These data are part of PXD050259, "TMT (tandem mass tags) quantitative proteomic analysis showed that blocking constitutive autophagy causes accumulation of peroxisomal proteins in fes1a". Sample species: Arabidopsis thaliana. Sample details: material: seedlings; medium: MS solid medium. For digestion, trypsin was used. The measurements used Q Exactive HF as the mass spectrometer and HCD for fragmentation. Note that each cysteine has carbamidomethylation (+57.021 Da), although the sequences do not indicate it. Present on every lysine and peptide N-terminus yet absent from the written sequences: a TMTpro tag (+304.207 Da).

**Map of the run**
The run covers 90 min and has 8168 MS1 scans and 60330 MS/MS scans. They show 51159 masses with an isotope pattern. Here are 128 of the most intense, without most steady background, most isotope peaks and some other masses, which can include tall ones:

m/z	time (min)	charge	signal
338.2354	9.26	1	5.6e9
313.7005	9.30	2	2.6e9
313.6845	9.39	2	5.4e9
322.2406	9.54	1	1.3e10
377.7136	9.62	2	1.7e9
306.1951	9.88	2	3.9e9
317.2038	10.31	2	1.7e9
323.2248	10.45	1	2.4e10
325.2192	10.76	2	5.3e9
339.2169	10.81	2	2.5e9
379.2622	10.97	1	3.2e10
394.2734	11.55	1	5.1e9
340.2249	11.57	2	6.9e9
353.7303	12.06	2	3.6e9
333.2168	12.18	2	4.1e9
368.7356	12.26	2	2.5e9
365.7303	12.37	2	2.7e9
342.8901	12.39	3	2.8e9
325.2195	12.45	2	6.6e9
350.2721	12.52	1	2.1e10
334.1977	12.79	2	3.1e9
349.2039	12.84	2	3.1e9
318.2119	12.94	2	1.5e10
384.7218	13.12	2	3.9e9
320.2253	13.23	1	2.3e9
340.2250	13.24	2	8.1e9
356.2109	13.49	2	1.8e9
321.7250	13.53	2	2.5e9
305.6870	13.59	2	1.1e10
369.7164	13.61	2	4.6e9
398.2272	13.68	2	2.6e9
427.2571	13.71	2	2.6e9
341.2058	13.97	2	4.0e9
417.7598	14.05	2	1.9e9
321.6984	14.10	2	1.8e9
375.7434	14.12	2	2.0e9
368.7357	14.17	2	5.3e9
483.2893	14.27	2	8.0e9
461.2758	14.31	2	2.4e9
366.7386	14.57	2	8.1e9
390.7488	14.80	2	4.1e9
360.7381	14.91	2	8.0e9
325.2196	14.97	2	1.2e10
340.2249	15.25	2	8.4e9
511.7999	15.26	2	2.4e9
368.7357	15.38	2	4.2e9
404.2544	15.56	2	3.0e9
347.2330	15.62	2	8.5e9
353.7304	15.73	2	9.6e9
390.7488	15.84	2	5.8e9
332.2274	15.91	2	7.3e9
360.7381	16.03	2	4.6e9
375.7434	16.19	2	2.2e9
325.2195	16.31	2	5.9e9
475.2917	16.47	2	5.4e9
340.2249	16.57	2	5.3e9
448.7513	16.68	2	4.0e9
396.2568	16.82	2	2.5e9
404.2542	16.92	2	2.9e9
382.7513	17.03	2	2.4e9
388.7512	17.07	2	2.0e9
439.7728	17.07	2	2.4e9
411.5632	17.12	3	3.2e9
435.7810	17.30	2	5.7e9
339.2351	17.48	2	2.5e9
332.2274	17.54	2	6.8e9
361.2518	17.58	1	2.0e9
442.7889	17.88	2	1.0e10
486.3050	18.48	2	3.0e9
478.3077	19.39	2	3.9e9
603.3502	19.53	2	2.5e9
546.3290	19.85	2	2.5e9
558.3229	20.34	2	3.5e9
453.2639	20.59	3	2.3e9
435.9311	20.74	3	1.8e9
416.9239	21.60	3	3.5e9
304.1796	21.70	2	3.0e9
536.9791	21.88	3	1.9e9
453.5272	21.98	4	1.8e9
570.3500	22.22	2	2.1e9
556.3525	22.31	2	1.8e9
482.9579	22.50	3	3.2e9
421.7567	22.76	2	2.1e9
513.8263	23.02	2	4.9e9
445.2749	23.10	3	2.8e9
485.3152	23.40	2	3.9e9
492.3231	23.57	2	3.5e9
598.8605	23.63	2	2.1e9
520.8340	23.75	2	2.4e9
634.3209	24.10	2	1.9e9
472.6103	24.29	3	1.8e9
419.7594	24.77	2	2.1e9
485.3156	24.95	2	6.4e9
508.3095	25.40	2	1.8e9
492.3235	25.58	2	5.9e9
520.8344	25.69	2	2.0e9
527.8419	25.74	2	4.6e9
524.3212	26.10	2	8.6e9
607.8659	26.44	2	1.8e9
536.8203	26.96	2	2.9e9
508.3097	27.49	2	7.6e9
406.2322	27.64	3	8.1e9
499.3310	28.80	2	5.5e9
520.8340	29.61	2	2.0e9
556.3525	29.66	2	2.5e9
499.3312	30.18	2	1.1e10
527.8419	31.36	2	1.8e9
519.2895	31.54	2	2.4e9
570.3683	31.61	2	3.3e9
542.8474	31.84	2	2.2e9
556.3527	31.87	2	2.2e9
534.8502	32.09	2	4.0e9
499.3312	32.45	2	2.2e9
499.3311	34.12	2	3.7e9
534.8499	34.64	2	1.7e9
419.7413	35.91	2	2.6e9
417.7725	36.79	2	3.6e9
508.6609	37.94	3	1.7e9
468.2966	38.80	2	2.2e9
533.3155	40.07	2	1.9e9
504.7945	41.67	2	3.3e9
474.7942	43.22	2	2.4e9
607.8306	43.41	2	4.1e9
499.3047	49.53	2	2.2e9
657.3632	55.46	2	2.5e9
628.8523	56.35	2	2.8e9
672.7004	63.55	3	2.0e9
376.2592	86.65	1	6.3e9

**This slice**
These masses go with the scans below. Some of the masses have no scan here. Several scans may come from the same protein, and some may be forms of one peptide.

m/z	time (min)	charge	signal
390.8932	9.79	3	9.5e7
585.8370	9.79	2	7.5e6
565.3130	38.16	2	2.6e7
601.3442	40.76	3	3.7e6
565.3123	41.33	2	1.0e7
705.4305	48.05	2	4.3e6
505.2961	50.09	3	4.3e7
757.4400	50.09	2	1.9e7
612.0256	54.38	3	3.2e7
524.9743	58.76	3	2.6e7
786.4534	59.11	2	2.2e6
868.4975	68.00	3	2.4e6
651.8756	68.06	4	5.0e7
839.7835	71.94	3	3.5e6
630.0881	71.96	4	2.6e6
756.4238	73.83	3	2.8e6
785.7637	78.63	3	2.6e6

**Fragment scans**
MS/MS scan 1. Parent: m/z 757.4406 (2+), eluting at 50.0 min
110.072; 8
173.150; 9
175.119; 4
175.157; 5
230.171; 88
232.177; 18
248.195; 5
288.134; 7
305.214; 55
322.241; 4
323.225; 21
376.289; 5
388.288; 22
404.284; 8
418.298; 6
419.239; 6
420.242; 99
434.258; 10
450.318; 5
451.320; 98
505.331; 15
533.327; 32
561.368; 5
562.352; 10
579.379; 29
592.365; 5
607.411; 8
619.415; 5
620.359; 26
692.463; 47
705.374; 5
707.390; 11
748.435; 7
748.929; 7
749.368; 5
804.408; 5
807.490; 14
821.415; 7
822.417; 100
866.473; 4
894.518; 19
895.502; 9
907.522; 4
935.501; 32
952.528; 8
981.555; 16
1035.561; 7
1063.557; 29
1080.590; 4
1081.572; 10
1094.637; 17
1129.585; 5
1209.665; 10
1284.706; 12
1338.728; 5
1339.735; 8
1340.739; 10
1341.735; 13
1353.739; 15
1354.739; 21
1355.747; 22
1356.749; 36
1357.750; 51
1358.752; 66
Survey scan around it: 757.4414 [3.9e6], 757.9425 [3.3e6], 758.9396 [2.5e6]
Identified fragments: b5 822.42, b1 420.24, y1 451.32, intact tag 305.21, y3 692.46, b6 935.50, b2 533.33, b7 1063.56, y2 579.38, b3 620.36, y5 894.52, y7 1094.64, y6 981.56, a2 505.33, y4 807.49, b4 707.39, y2-NH3 562.35, a7 1035.56, prec-NH3^2+ 748.93, prec-H2O^2+ 748.44, b5-H2O 804.41, a3 592.37, y2-H2O 561.37
Putative IDs:
1. DLSSDLQK (99%)

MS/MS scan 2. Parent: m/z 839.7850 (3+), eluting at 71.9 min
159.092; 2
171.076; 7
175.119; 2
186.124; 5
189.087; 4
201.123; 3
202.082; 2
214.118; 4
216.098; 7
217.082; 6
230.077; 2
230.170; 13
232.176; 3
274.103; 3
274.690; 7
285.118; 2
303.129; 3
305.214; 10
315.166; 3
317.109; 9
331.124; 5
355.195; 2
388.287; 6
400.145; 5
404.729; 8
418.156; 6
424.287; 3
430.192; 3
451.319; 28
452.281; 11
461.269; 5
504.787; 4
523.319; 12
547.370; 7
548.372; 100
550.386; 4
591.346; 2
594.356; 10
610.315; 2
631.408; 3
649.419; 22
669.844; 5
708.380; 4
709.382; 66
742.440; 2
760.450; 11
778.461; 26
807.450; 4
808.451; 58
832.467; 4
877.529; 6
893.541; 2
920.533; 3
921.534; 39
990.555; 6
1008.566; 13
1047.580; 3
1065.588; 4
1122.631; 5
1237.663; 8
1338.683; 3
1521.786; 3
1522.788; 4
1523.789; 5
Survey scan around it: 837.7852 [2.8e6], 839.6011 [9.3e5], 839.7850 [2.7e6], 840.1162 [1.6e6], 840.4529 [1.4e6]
Identified fragments: y2 548.37, b4 709.38, b5 808.45, b6 921.53, y1 451.32, y4 778.46, y3 649.42, b7 1008.57, b2 523.32, b1 452.28, y4-H2O 760.45, b3 594.36, intact tag 305.21, SGGD internal 317.11, y2^2+ 274.69, TN internal 216.10, TS-H2O internal 171.08, b7-H2O 990.56, y5 877.53, DT internal 217.08, NV-CO internal 186.12, GGDT internal 331.12, b8 1065.59, TS internal 189.09, NV internal 214.12, TNV internal 315.17, GDT internal 274.10, y3-H2O 631.41, a1 424.29, b11 1338.68, STN internal 303.13, LS internal 201.12, b8-H2O 1047.58, SGG internal 202.08, STN-H2O internal 285.12, a6 893.54, GGD internal 230.08
Putative IDs:
1. FAADVLSGGDTSTNVETPK (99%)

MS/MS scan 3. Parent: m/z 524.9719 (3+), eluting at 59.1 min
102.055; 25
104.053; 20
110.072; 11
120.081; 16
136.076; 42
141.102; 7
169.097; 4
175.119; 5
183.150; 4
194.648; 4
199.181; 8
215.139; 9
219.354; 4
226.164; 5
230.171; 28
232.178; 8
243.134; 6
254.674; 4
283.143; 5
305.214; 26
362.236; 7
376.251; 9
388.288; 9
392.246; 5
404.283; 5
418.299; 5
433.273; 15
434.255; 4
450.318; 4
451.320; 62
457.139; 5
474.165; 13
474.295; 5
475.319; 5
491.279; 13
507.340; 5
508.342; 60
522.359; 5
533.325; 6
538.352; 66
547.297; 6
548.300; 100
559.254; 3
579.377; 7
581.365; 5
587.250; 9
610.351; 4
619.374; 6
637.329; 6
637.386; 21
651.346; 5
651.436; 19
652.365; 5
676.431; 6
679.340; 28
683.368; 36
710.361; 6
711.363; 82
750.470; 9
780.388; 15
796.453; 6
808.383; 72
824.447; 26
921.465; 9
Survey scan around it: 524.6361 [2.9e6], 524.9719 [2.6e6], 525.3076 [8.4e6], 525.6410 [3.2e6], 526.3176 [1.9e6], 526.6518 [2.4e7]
Identified fragments: b2 548.30, b4 808.38, y2 538.35, y1 451.32, b3 679.34, intact tag 305.21, immonium E 102.06, immonium M 104.05, y3 651.44, b1 433.27, a4 780.39, b5 921.47, y1^2+ 226.16, a3 651.35
Putative IDs:
1. QDMEILSK via the M+1 peak (99%)

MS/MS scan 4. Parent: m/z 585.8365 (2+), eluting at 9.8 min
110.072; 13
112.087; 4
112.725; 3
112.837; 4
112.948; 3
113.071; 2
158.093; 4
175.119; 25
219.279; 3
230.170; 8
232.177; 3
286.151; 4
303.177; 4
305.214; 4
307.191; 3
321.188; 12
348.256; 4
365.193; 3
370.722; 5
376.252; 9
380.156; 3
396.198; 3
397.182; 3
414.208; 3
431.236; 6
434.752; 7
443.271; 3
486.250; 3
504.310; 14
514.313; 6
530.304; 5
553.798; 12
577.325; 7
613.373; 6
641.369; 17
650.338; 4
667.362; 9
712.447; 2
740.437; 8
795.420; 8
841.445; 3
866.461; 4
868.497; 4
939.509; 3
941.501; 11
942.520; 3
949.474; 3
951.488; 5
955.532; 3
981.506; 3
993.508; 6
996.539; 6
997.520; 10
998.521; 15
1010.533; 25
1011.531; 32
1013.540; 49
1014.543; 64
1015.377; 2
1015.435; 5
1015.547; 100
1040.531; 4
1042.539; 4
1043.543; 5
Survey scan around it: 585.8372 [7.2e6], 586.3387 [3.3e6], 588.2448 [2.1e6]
Identified fragments: y1 175.12, b3 641.37, b2 504.31, immonium H 110.07, y5 667.36, b1 376.25, b4 740.44, y6 795.42, prec-NH3^2+ 577.33, b5^2+ 434.75, y3 431.24, a3 613.37, b4^2+ 370.72, y4 530.30, y5-NH3 650.34, y1-NH3 158.09, immonium R-NH3 112.09, y2 303.18, a1 348.26, b5 868.50, y2-NH3 286.15, intact tag 305.21, y3-NH3 414.21, QHV internal 365.19, a4 712.45
Putative IDs:
1. AQHVQQR (99%)

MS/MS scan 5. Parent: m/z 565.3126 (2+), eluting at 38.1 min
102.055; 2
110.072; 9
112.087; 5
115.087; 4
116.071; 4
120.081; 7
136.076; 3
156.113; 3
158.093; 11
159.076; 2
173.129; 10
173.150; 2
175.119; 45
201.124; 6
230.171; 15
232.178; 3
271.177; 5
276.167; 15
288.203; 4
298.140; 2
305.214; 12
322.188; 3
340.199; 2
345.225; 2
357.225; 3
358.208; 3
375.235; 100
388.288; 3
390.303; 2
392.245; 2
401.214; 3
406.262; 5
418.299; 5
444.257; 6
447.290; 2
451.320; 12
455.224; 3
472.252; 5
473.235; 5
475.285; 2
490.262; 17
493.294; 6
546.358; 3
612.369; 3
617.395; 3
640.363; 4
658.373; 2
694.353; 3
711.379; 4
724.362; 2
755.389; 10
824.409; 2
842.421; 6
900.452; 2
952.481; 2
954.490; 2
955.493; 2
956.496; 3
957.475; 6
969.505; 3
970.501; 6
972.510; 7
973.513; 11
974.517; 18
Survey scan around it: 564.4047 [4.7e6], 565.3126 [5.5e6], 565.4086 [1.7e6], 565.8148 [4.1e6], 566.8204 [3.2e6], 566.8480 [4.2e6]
Identified fragments: y3 375.24, y1 175.12, y4 490.26, intact tag 305.21, y1-NH3 158.09, b4 755.39, SI-CO internal 173.13, immonium F 120.08, b5 842.42, b2 493.29, SI internal 201.12, b1 406.26, y4-NH3 473.24, immonium R-NH3 112.09, y2-NH3 271.18, y4-H2O 472.25, y2 288.20, b3 640.36, y3-H2O 357.23, y3-NH3 358.21, a3 612.37, b5-H2O 824.41, y6 724.36, b2-H2O 475.29
Putative IDs:
1. TSFN(deam)SIR (99%)

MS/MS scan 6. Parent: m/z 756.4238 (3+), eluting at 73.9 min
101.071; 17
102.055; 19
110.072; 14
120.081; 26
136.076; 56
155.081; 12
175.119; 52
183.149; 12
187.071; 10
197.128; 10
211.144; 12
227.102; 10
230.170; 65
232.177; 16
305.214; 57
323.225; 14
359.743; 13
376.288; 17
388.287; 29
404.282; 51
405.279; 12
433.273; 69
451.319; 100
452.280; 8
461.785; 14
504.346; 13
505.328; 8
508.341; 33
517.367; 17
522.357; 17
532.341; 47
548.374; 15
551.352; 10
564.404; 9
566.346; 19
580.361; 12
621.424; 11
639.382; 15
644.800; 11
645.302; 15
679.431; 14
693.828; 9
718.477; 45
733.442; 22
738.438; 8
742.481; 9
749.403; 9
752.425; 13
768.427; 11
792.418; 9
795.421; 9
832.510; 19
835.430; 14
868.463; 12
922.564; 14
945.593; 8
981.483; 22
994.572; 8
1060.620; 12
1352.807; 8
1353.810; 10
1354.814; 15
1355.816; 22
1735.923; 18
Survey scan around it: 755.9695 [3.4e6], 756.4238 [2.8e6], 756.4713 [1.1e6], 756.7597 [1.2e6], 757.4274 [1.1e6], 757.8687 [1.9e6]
Identified fragments: b1 433.27, intact tag 305.21, y1 175.12, b2 532.34, immonium E 102.06, y12 1735.92, immonium Q 101.07, y5^2+ 461.79, y5 922.56, a2 504.35, y12^2+ 868.46, a1 405.28, b4 742.48
Putative IDs:
1. QVPLMDEIDTKVDR (90%)

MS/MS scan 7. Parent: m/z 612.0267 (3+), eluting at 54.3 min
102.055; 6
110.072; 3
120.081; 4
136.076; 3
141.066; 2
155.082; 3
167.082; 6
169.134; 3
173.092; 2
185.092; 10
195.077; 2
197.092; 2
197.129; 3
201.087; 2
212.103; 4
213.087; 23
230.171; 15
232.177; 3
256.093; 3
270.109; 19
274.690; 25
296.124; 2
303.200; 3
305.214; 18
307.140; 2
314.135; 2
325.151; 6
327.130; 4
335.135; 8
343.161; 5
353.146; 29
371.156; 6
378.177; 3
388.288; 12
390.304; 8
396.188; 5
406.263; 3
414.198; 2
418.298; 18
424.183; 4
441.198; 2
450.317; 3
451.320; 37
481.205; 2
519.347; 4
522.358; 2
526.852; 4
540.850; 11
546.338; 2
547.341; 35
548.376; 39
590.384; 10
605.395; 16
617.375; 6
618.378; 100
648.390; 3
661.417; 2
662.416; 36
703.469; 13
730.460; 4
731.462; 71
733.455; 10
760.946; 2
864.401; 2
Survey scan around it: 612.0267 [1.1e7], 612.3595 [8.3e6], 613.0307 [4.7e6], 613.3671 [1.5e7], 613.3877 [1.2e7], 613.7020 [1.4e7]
Identified fragments: b3 618.38, b4 731.46, y2 548.38, y1 451.32, y4 662.42, b2 547.34, y2^2+ 274.69, PD internal 213.09, PDG internal 270.11, b1 418.30, intact tag 305.21, y3 605.40, a4 703.47, y5 733.46, a3 590.38, PD-CO internal 185.09, a1 390.30, PDGT internal 371.16, immonium E 102.06, a2 519.35, GGP internal 212.10, GP internal 155.08, y3^2+ 303.20, EA internal 201.09, TA internal 173.09
Putative IDs:
1. IEAIPDGTAGGPK (99%)

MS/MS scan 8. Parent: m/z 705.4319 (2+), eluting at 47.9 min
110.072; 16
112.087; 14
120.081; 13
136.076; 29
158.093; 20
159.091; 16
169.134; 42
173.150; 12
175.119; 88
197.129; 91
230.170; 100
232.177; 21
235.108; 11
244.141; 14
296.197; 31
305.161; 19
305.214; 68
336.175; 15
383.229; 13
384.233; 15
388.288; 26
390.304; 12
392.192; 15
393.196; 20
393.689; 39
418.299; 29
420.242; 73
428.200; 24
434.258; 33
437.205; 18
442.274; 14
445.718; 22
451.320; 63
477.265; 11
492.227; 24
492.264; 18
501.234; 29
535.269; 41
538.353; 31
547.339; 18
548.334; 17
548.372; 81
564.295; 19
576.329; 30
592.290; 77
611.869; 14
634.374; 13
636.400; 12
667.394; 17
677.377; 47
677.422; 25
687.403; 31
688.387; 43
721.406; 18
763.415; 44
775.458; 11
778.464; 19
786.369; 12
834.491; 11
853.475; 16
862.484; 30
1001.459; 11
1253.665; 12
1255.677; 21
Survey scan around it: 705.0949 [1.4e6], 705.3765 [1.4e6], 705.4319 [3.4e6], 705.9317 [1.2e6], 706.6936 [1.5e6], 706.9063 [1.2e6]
Identified fragments: y2 548.37, intact tag 305.21, y1 451.32, b4 763.42, b5 862.48, b1 418.30, b3 634.37, a1 390.30, a5 834.49
Putative IDs:
1. LSEEVPK (90%)

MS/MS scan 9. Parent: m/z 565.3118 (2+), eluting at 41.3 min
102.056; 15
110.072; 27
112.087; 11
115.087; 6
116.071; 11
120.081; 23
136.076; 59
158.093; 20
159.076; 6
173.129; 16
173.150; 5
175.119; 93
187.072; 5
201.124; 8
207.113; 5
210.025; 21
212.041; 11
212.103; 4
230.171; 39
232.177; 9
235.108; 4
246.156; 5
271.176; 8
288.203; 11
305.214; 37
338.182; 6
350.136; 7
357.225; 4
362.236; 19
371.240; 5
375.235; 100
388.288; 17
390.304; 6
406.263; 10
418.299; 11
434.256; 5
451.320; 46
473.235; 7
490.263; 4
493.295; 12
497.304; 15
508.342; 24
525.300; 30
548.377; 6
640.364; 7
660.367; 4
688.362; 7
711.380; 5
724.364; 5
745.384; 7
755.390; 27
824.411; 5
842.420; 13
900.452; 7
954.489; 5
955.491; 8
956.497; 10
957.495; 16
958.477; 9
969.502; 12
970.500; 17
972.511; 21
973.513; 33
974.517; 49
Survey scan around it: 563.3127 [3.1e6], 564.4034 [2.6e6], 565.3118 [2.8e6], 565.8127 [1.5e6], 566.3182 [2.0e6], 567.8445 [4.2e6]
Same precursor as scan 5, but 3 min later. Recurring here: scan 5's b3, b4, b5, y1, y2, y3, y4 and y6.
Identified fragments: y3 375.24, y1 175.12, intact tag 305.21, b4 755.39, immonium F 120.08, y1-NH3 158.09, b5 842.42, b2 493.30, immonium R-NH3 112.09, y2 288.20, b1 406.26, y2-NH3 271.18, SFN(deam) internal 350.14, b3 640.36, y4-NH3 473.24, b5-H2O 824.41, y6 724.36, y3-H2O 357.23, y4 490.26
Putative IDs:
1. TSFN(deam)SIR (99%)

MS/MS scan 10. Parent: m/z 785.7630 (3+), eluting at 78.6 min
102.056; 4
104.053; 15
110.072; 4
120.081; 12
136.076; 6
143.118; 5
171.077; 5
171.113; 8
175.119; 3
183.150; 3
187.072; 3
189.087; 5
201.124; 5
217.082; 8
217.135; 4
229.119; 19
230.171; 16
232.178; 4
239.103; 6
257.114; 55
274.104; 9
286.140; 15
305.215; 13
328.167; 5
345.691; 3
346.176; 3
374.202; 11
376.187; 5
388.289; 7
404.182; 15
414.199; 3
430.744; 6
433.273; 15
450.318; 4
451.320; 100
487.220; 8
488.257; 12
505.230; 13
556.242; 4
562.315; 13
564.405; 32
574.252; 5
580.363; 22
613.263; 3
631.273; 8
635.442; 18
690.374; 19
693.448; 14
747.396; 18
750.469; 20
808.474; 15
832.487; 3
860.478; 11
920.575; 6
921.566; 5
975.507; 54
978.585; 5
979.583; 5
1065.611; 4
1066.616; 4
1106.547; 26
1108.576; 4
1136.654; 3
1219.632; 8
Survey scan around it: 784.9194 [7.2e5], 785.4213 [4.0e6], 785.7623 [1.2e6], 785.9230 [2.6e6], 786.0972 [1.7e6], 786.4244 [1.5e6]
Identified fragments: y1 451.32, b6 975.51, y2 564.41, b7 1106.55, y4 750.47, LD internal 229.12, b3 690.37, b4 747.40, y3 635.44, GLD internal 286.14, immonium M 104.05, b1 433.27, b2 562.32, intact tag 305.22, b5 860.48, SEG internal 274.10, SE internal 217.08, b8 1219.63, GL internal 171.11, y6 920.58, GL-CO internal 143.12, IS internal 201.12, SE-CO internal 189.09, immonium E 102.06, a5 832.49, QGLD internal 414.20, EG internal 187.07, y8 1136.65
Putative IDs:
1. QEQGLDMISEGLDALK (99%)

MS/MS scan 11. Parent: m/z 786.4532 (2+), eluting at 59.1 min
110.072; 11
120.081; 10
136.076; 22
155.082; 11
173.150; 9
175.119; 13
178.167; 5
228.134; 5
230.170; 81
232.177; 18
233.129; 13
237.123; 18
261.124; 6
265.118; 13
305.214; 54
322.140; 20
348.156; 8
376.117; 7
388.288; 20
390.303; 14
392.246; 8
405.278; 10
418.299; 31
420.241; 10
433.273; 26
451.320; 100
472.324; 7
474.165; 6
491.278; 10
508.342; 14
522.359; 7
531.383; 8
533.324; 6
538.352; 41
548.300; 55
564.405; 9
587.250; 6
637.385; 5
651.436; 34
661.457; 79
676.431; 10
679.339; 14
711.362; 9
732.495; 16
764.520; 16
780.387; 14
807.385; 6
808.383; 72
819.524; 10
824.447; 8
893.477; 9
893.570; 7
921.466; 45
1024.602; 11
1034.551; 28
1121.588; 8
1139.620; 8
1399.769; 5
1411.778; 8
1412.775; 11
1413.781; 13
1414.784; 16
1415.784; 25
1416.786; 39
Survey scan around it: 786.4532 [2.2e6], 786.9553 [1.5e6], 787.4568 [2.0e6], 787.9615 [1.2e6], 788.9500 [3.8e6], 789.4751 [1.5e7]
Identified fragments: y1 451.32, b4 808.38, b2 548.30, intact tag 305.21, b5 921.47, y2 538.35, y3 651.44, b6 1034.55, b1 433.27, y4 764.52, b3 679.34, a4 780.39, y6 1024.60, a1 405.28, a5 893.48, y7 1139.62, b7 1121.59, DME internal 376.12, y5 893.57
Putative IDs:
1. QDMEILSK (99%)

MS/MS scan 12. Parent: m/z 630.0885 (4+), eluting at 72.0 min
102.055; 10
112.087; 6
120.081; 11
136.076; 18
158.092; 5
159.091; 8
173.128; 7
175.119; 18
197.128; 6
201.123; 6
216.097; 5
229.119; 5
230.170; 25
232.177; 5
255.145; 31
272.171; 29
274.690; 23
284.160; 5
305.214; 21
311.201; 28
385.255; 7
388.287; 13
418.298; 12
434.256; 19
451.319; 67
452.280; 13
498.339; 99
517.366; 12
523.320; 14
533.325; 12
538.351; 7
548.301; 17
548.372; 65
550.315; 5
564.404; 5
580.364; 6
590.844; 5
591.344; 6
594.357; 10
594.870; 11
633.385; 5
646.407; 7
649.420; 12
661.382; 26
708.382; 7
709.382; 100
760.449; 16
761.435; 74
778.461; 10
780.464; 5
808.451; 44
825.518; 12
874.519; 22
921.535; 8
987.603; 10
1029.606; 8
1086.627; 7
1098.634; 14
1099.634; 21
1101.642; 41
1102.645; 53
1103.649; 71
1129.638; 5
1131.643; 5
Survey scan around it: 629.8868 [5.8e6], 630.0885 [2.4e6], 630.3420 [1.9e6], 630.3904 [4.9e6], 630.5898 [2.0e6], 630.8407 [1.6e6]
The same neutral mass as scan 2, at another charge and at about the same time. Recurring here: scan 2's b4, b5, b6, y1, y2, y2^2+, y3 and y4.
Identified fragments: b4 709.38, y4-NH3 761.44, y1 451.32, y2 548.37, b5 808.45, y2^2+ 274.69, intact tag 305.21, y4-H2O 760.45, b2 523.32, b1 452.28, y3 649.42, immonium F 120.08, b3 594.36, immonium E 102.06, y4 778.46, b6 921.54
Putative IDs:
1. FAADVLSGGDTSTNVETPK (99%)
Probably co-isolated: EVIDIIPR [z=2] - y1 175.12, y2 272.17, y3 385.26, y4 498.34, b2 533.33, b3 646.41, y7 825.52, b5 874.52, b6 987.60

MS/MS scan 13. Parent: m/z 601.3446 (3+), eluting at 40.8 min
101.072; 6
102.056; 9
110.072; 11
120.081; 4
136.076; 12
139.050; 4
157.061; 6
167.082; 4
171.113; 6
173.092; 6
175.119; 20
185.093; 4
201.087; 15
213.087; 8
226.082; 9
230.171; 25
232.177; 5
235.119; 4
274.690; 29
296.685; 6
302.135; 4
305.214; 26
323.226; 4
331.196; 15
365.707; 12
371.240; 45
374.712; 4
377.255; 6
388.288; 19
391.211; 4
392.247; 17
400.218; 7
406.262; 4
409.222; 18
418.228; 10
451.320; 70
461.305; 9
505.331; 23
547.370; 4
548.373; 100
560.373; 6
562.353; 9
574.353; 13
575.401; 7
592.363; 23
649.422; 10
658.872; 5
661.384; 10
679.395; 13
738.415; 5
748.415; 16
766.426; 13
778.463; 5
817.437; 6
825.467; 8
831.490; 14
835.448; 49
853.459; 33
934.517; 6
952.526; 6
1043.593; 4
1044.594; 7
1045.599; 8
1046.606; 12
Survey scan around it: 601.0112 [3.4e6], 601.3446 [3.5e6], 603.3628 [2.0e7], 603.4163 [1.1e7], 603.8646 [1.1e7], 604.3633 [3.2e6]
Identified fragments: y2 548.37, y1 451.32, b6-H2O 835.45, b6 853.46, y2^2+ 274.69, intact tag 305.21, b3 592.36, b2 505.33, b1 392.25, b5-H2O 748.42, AE internal 201.09, y5-H2O 831.49, b4 679.40, b3-H2O 574.35, b5 766.43, b4-H2O 661.38, y3 649.42, immonium E 102.06, a6 825.47, b7 952.53, b7-H2O 934.52, AE-CO internal 173.09, VA internal 171.11, y4 778.46, AET internal 302.14
Putative IDs:
1. SLSSSSVAETPK via the M+1 peak (99%)

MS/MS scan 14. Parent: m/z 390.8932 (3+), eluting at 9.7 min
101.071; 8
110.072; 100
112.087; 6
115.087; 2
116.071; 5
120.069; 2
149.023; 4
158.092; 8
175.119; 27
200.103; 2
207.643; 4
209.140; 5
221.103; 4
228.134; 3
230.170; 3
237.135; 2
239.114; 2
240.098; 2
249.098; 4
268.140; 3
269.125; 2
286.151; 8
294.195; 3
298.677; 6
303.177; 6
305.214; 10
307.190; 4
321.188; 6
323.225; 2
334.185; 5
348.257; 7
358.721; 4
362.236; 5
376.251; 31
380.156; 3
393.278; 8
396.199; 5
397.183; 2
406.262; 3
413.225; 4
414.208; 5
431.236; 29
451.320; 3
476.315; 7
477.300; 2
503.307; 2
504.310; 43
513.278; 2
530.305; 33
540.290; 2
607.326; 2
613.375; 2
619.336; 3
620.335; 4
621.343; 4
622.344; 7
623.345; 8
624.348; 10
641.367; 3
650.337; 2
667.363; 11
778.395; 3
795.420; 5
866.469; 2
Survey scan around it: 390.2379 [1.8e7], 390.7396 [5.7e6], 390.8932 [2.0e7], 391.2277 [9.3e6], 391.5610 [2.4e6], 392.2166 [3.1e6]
Same neutral mass as scan 4, in a different charge state and at about the same time. The peaks in common include that scan's b2, b3, y1, y2, y3, y4, y5 and y6.
Identified fragments: immonium H 110.07, b2 504.31, y4 530.31, b1 376.25, y3 431.24, y1 175.12, y5 667.36, b3-NH3 624.35, intact tag 305.21, immonium Q 101.07, y2-NH3 286.15, y1-NH3 158.09, a2 476.32, a1 348.26, b3^2+ 321.19, immonium R-NH3 112.09, y2 303.18, y5^2+ 334.19, y3-NH3 414.21, y6 795.42, HV-CO internal 209.14, y3-H2O 413.23, y6-NH3 778.40, b3 641.37, VQ internal 228.13, a3 613.38, y5-NH3 650.34, HV internal 237.14, y4-NH3 513.28
Putative IDs:
1. AQHVQQR (99%)

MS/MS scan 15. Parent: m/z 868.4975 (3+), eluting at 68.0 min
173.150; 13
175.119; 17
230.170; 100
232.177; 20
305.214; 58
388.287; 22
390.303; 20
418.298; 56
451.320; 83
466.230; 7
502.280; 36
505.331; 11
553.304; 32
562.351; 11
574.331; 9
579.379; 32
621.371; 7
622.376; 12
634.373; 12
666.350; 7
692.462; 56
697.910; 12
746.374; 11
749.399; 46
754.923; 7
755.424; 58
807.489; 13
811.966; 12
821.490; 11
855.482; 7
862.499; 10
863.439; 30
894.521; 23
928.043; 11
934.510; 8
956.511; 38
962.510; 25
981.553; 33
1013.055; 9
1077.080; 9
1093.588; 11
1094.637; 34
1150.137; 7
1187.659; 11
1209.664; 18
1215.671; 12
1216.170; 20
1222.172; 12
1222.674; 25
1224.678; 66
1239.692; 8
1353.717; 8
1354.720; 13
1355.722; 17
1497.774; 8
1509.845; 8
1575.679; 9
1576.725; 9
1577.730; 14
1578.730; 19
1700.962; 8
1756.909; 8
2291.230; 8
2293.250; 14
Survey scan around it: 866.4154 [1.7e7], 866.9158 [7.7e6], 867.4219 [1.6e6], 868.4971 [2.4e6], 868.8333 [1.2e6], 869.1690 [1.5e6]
Compared with scan 1, this peptide measures about 1089.60 Da heavier. The peaks in common include scan 1's y1, y2, y3, y4, y5, y6 and y7. Shifted by that mass: that scan's b1 to 1509.85 (b8 here).
Identified fragments: y1 451.32, intact tag 305.21, b8^2+ 755.42, b1 418.30, y3 692.46, b4 749.40, b12^2+ 956.51, y7 1094.64, y6 981.55, y2 579.38, b5 863.44, b6 962.51, y5 894.52, a1 390.30, y8 1209.66, y4 807.49, b3 634.37, b9^2+ 811.97, b7^2+ 697.91, y11^2+ 928.04, y14^2+ 1093.59, b2 505.33, y9^2+ 821.49, y2-NH3 562.35, prec-H2O^3+ 862.50, b13^2+ 1013.06, b14^2+ 1077.08, b8 1509.85, a6 934.51, b10^2+ 855.48
Putative IDs:
1. LSEDNVKDLSSDLQK (99%)

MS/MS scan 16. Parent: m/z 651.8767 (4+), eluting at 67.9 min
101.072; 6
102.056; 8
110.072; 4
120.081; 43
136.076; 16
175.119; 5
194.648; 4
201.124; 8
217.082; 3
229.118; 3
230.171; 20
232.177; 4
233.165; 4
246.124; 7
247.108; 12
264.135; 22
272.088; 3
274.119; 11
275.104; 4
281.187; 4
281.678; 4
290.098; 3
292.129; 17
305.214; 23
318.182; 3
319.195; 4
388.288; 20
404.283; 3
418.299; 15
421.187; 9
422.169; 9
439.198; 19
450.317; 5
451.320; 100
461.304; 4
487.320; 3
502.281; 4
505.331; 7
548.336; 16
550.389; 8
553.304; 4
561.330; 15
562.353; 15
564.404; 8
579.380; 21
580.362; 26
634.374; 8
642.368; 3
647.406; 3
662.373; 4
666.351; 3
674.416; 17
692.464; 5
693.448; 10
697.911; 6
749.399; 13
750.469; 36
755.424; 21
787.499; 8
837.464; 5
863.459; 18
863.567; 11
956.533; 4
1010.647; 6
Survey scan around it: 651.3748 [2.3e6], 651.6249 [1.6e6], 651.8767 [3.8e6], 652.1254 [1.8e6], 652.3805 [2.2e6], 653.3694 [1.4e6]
Identified fragments: y1 451.32, intact tag 305.21, y2 579.38, b8^2+ 755.42, b1 418.30, y2-NH3 562.35, b4 749.40, b3 634.37, immonium E 102.06, b2 505.33, b7^2+ 697.91, immonium Q 101.07, y3 692.46, y2-NH3^2+ 281.68, b2-H2O 487.32, VKD internal 647.41, SSD-H2O internal 272.09, SSD internal 290.10
Putative IDs:
1. LSEDNVKDLSSDLQK via the M+1 peak (99%)

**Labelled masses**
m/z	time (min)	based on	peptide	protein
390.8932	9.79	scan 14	AQHVQQR	COG1
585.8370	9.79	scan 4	AQHVQQR	COG1
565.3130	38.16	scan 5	TSFN(deam)SIR	RRF
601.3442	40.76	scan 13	SLSSSSVAETPK via the M+1 peak	COG1
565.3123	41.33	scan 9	TSFN(deam)SIR	RRF
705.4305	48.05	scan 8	LSEEVPK	SYP71
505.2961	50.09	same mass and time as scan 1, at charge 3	DLSSDLQK	RRF
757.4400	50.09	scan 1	DLSSDLQK	RRF
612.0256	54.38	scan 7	IEAIPDGTAGGPK	SYP71
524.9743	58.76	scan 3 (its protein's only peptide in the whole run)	QDMEILSK via the M+1 peak	Alpha/beta-Hydrolases superfamily protein (A0A1I9LMU3) (rests on one peptide)
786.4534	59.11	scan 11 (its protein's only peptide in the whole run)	QDMEILSK	Alpha/beta-Hydrolases superfamily protein (A0A1I9LMU3) (rests on one peptide)
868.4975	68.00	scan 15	LSEDNVKDLSSDLQK	RRF
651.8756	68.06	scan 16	LSEDNVKDLSSDLQK via the M+1 peak	RRF
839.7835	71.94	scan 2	FAADVLSGGDTSTNVETPK	COG1
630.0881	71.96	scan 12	FAADVLSGGDTSTNVETPK	COG1
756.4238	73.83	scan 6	QVPLMDEIDTKVDR	SYP71
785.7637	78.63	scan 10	QEQGLDMISEGLDALK	SYP71

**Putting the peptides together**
- Scans 1, 5, 9, 15 and 16: 3 peptides of Ribosome-recycling factor, chloroplastic (RRF, Q9M1X0). These scans cover residues 112-118 and 238-252 of its 275 residues.
- Scans 2, 4, 12, 13 and 14: 3 peptides of Conserved oligomeric Golgi complex subunit 1 (COG1, Q9FFF3). These scans cover residues 99-110, 157-163 and 841-859 of its 1068 residues.
- Scans 6, 7, 8 and 10: 4 peptides of Syntaxin-71 (SYP71, Q9SF29). These scans cover residues 80-86, 117-129, 178-193 and 206-219 of its 266 residues.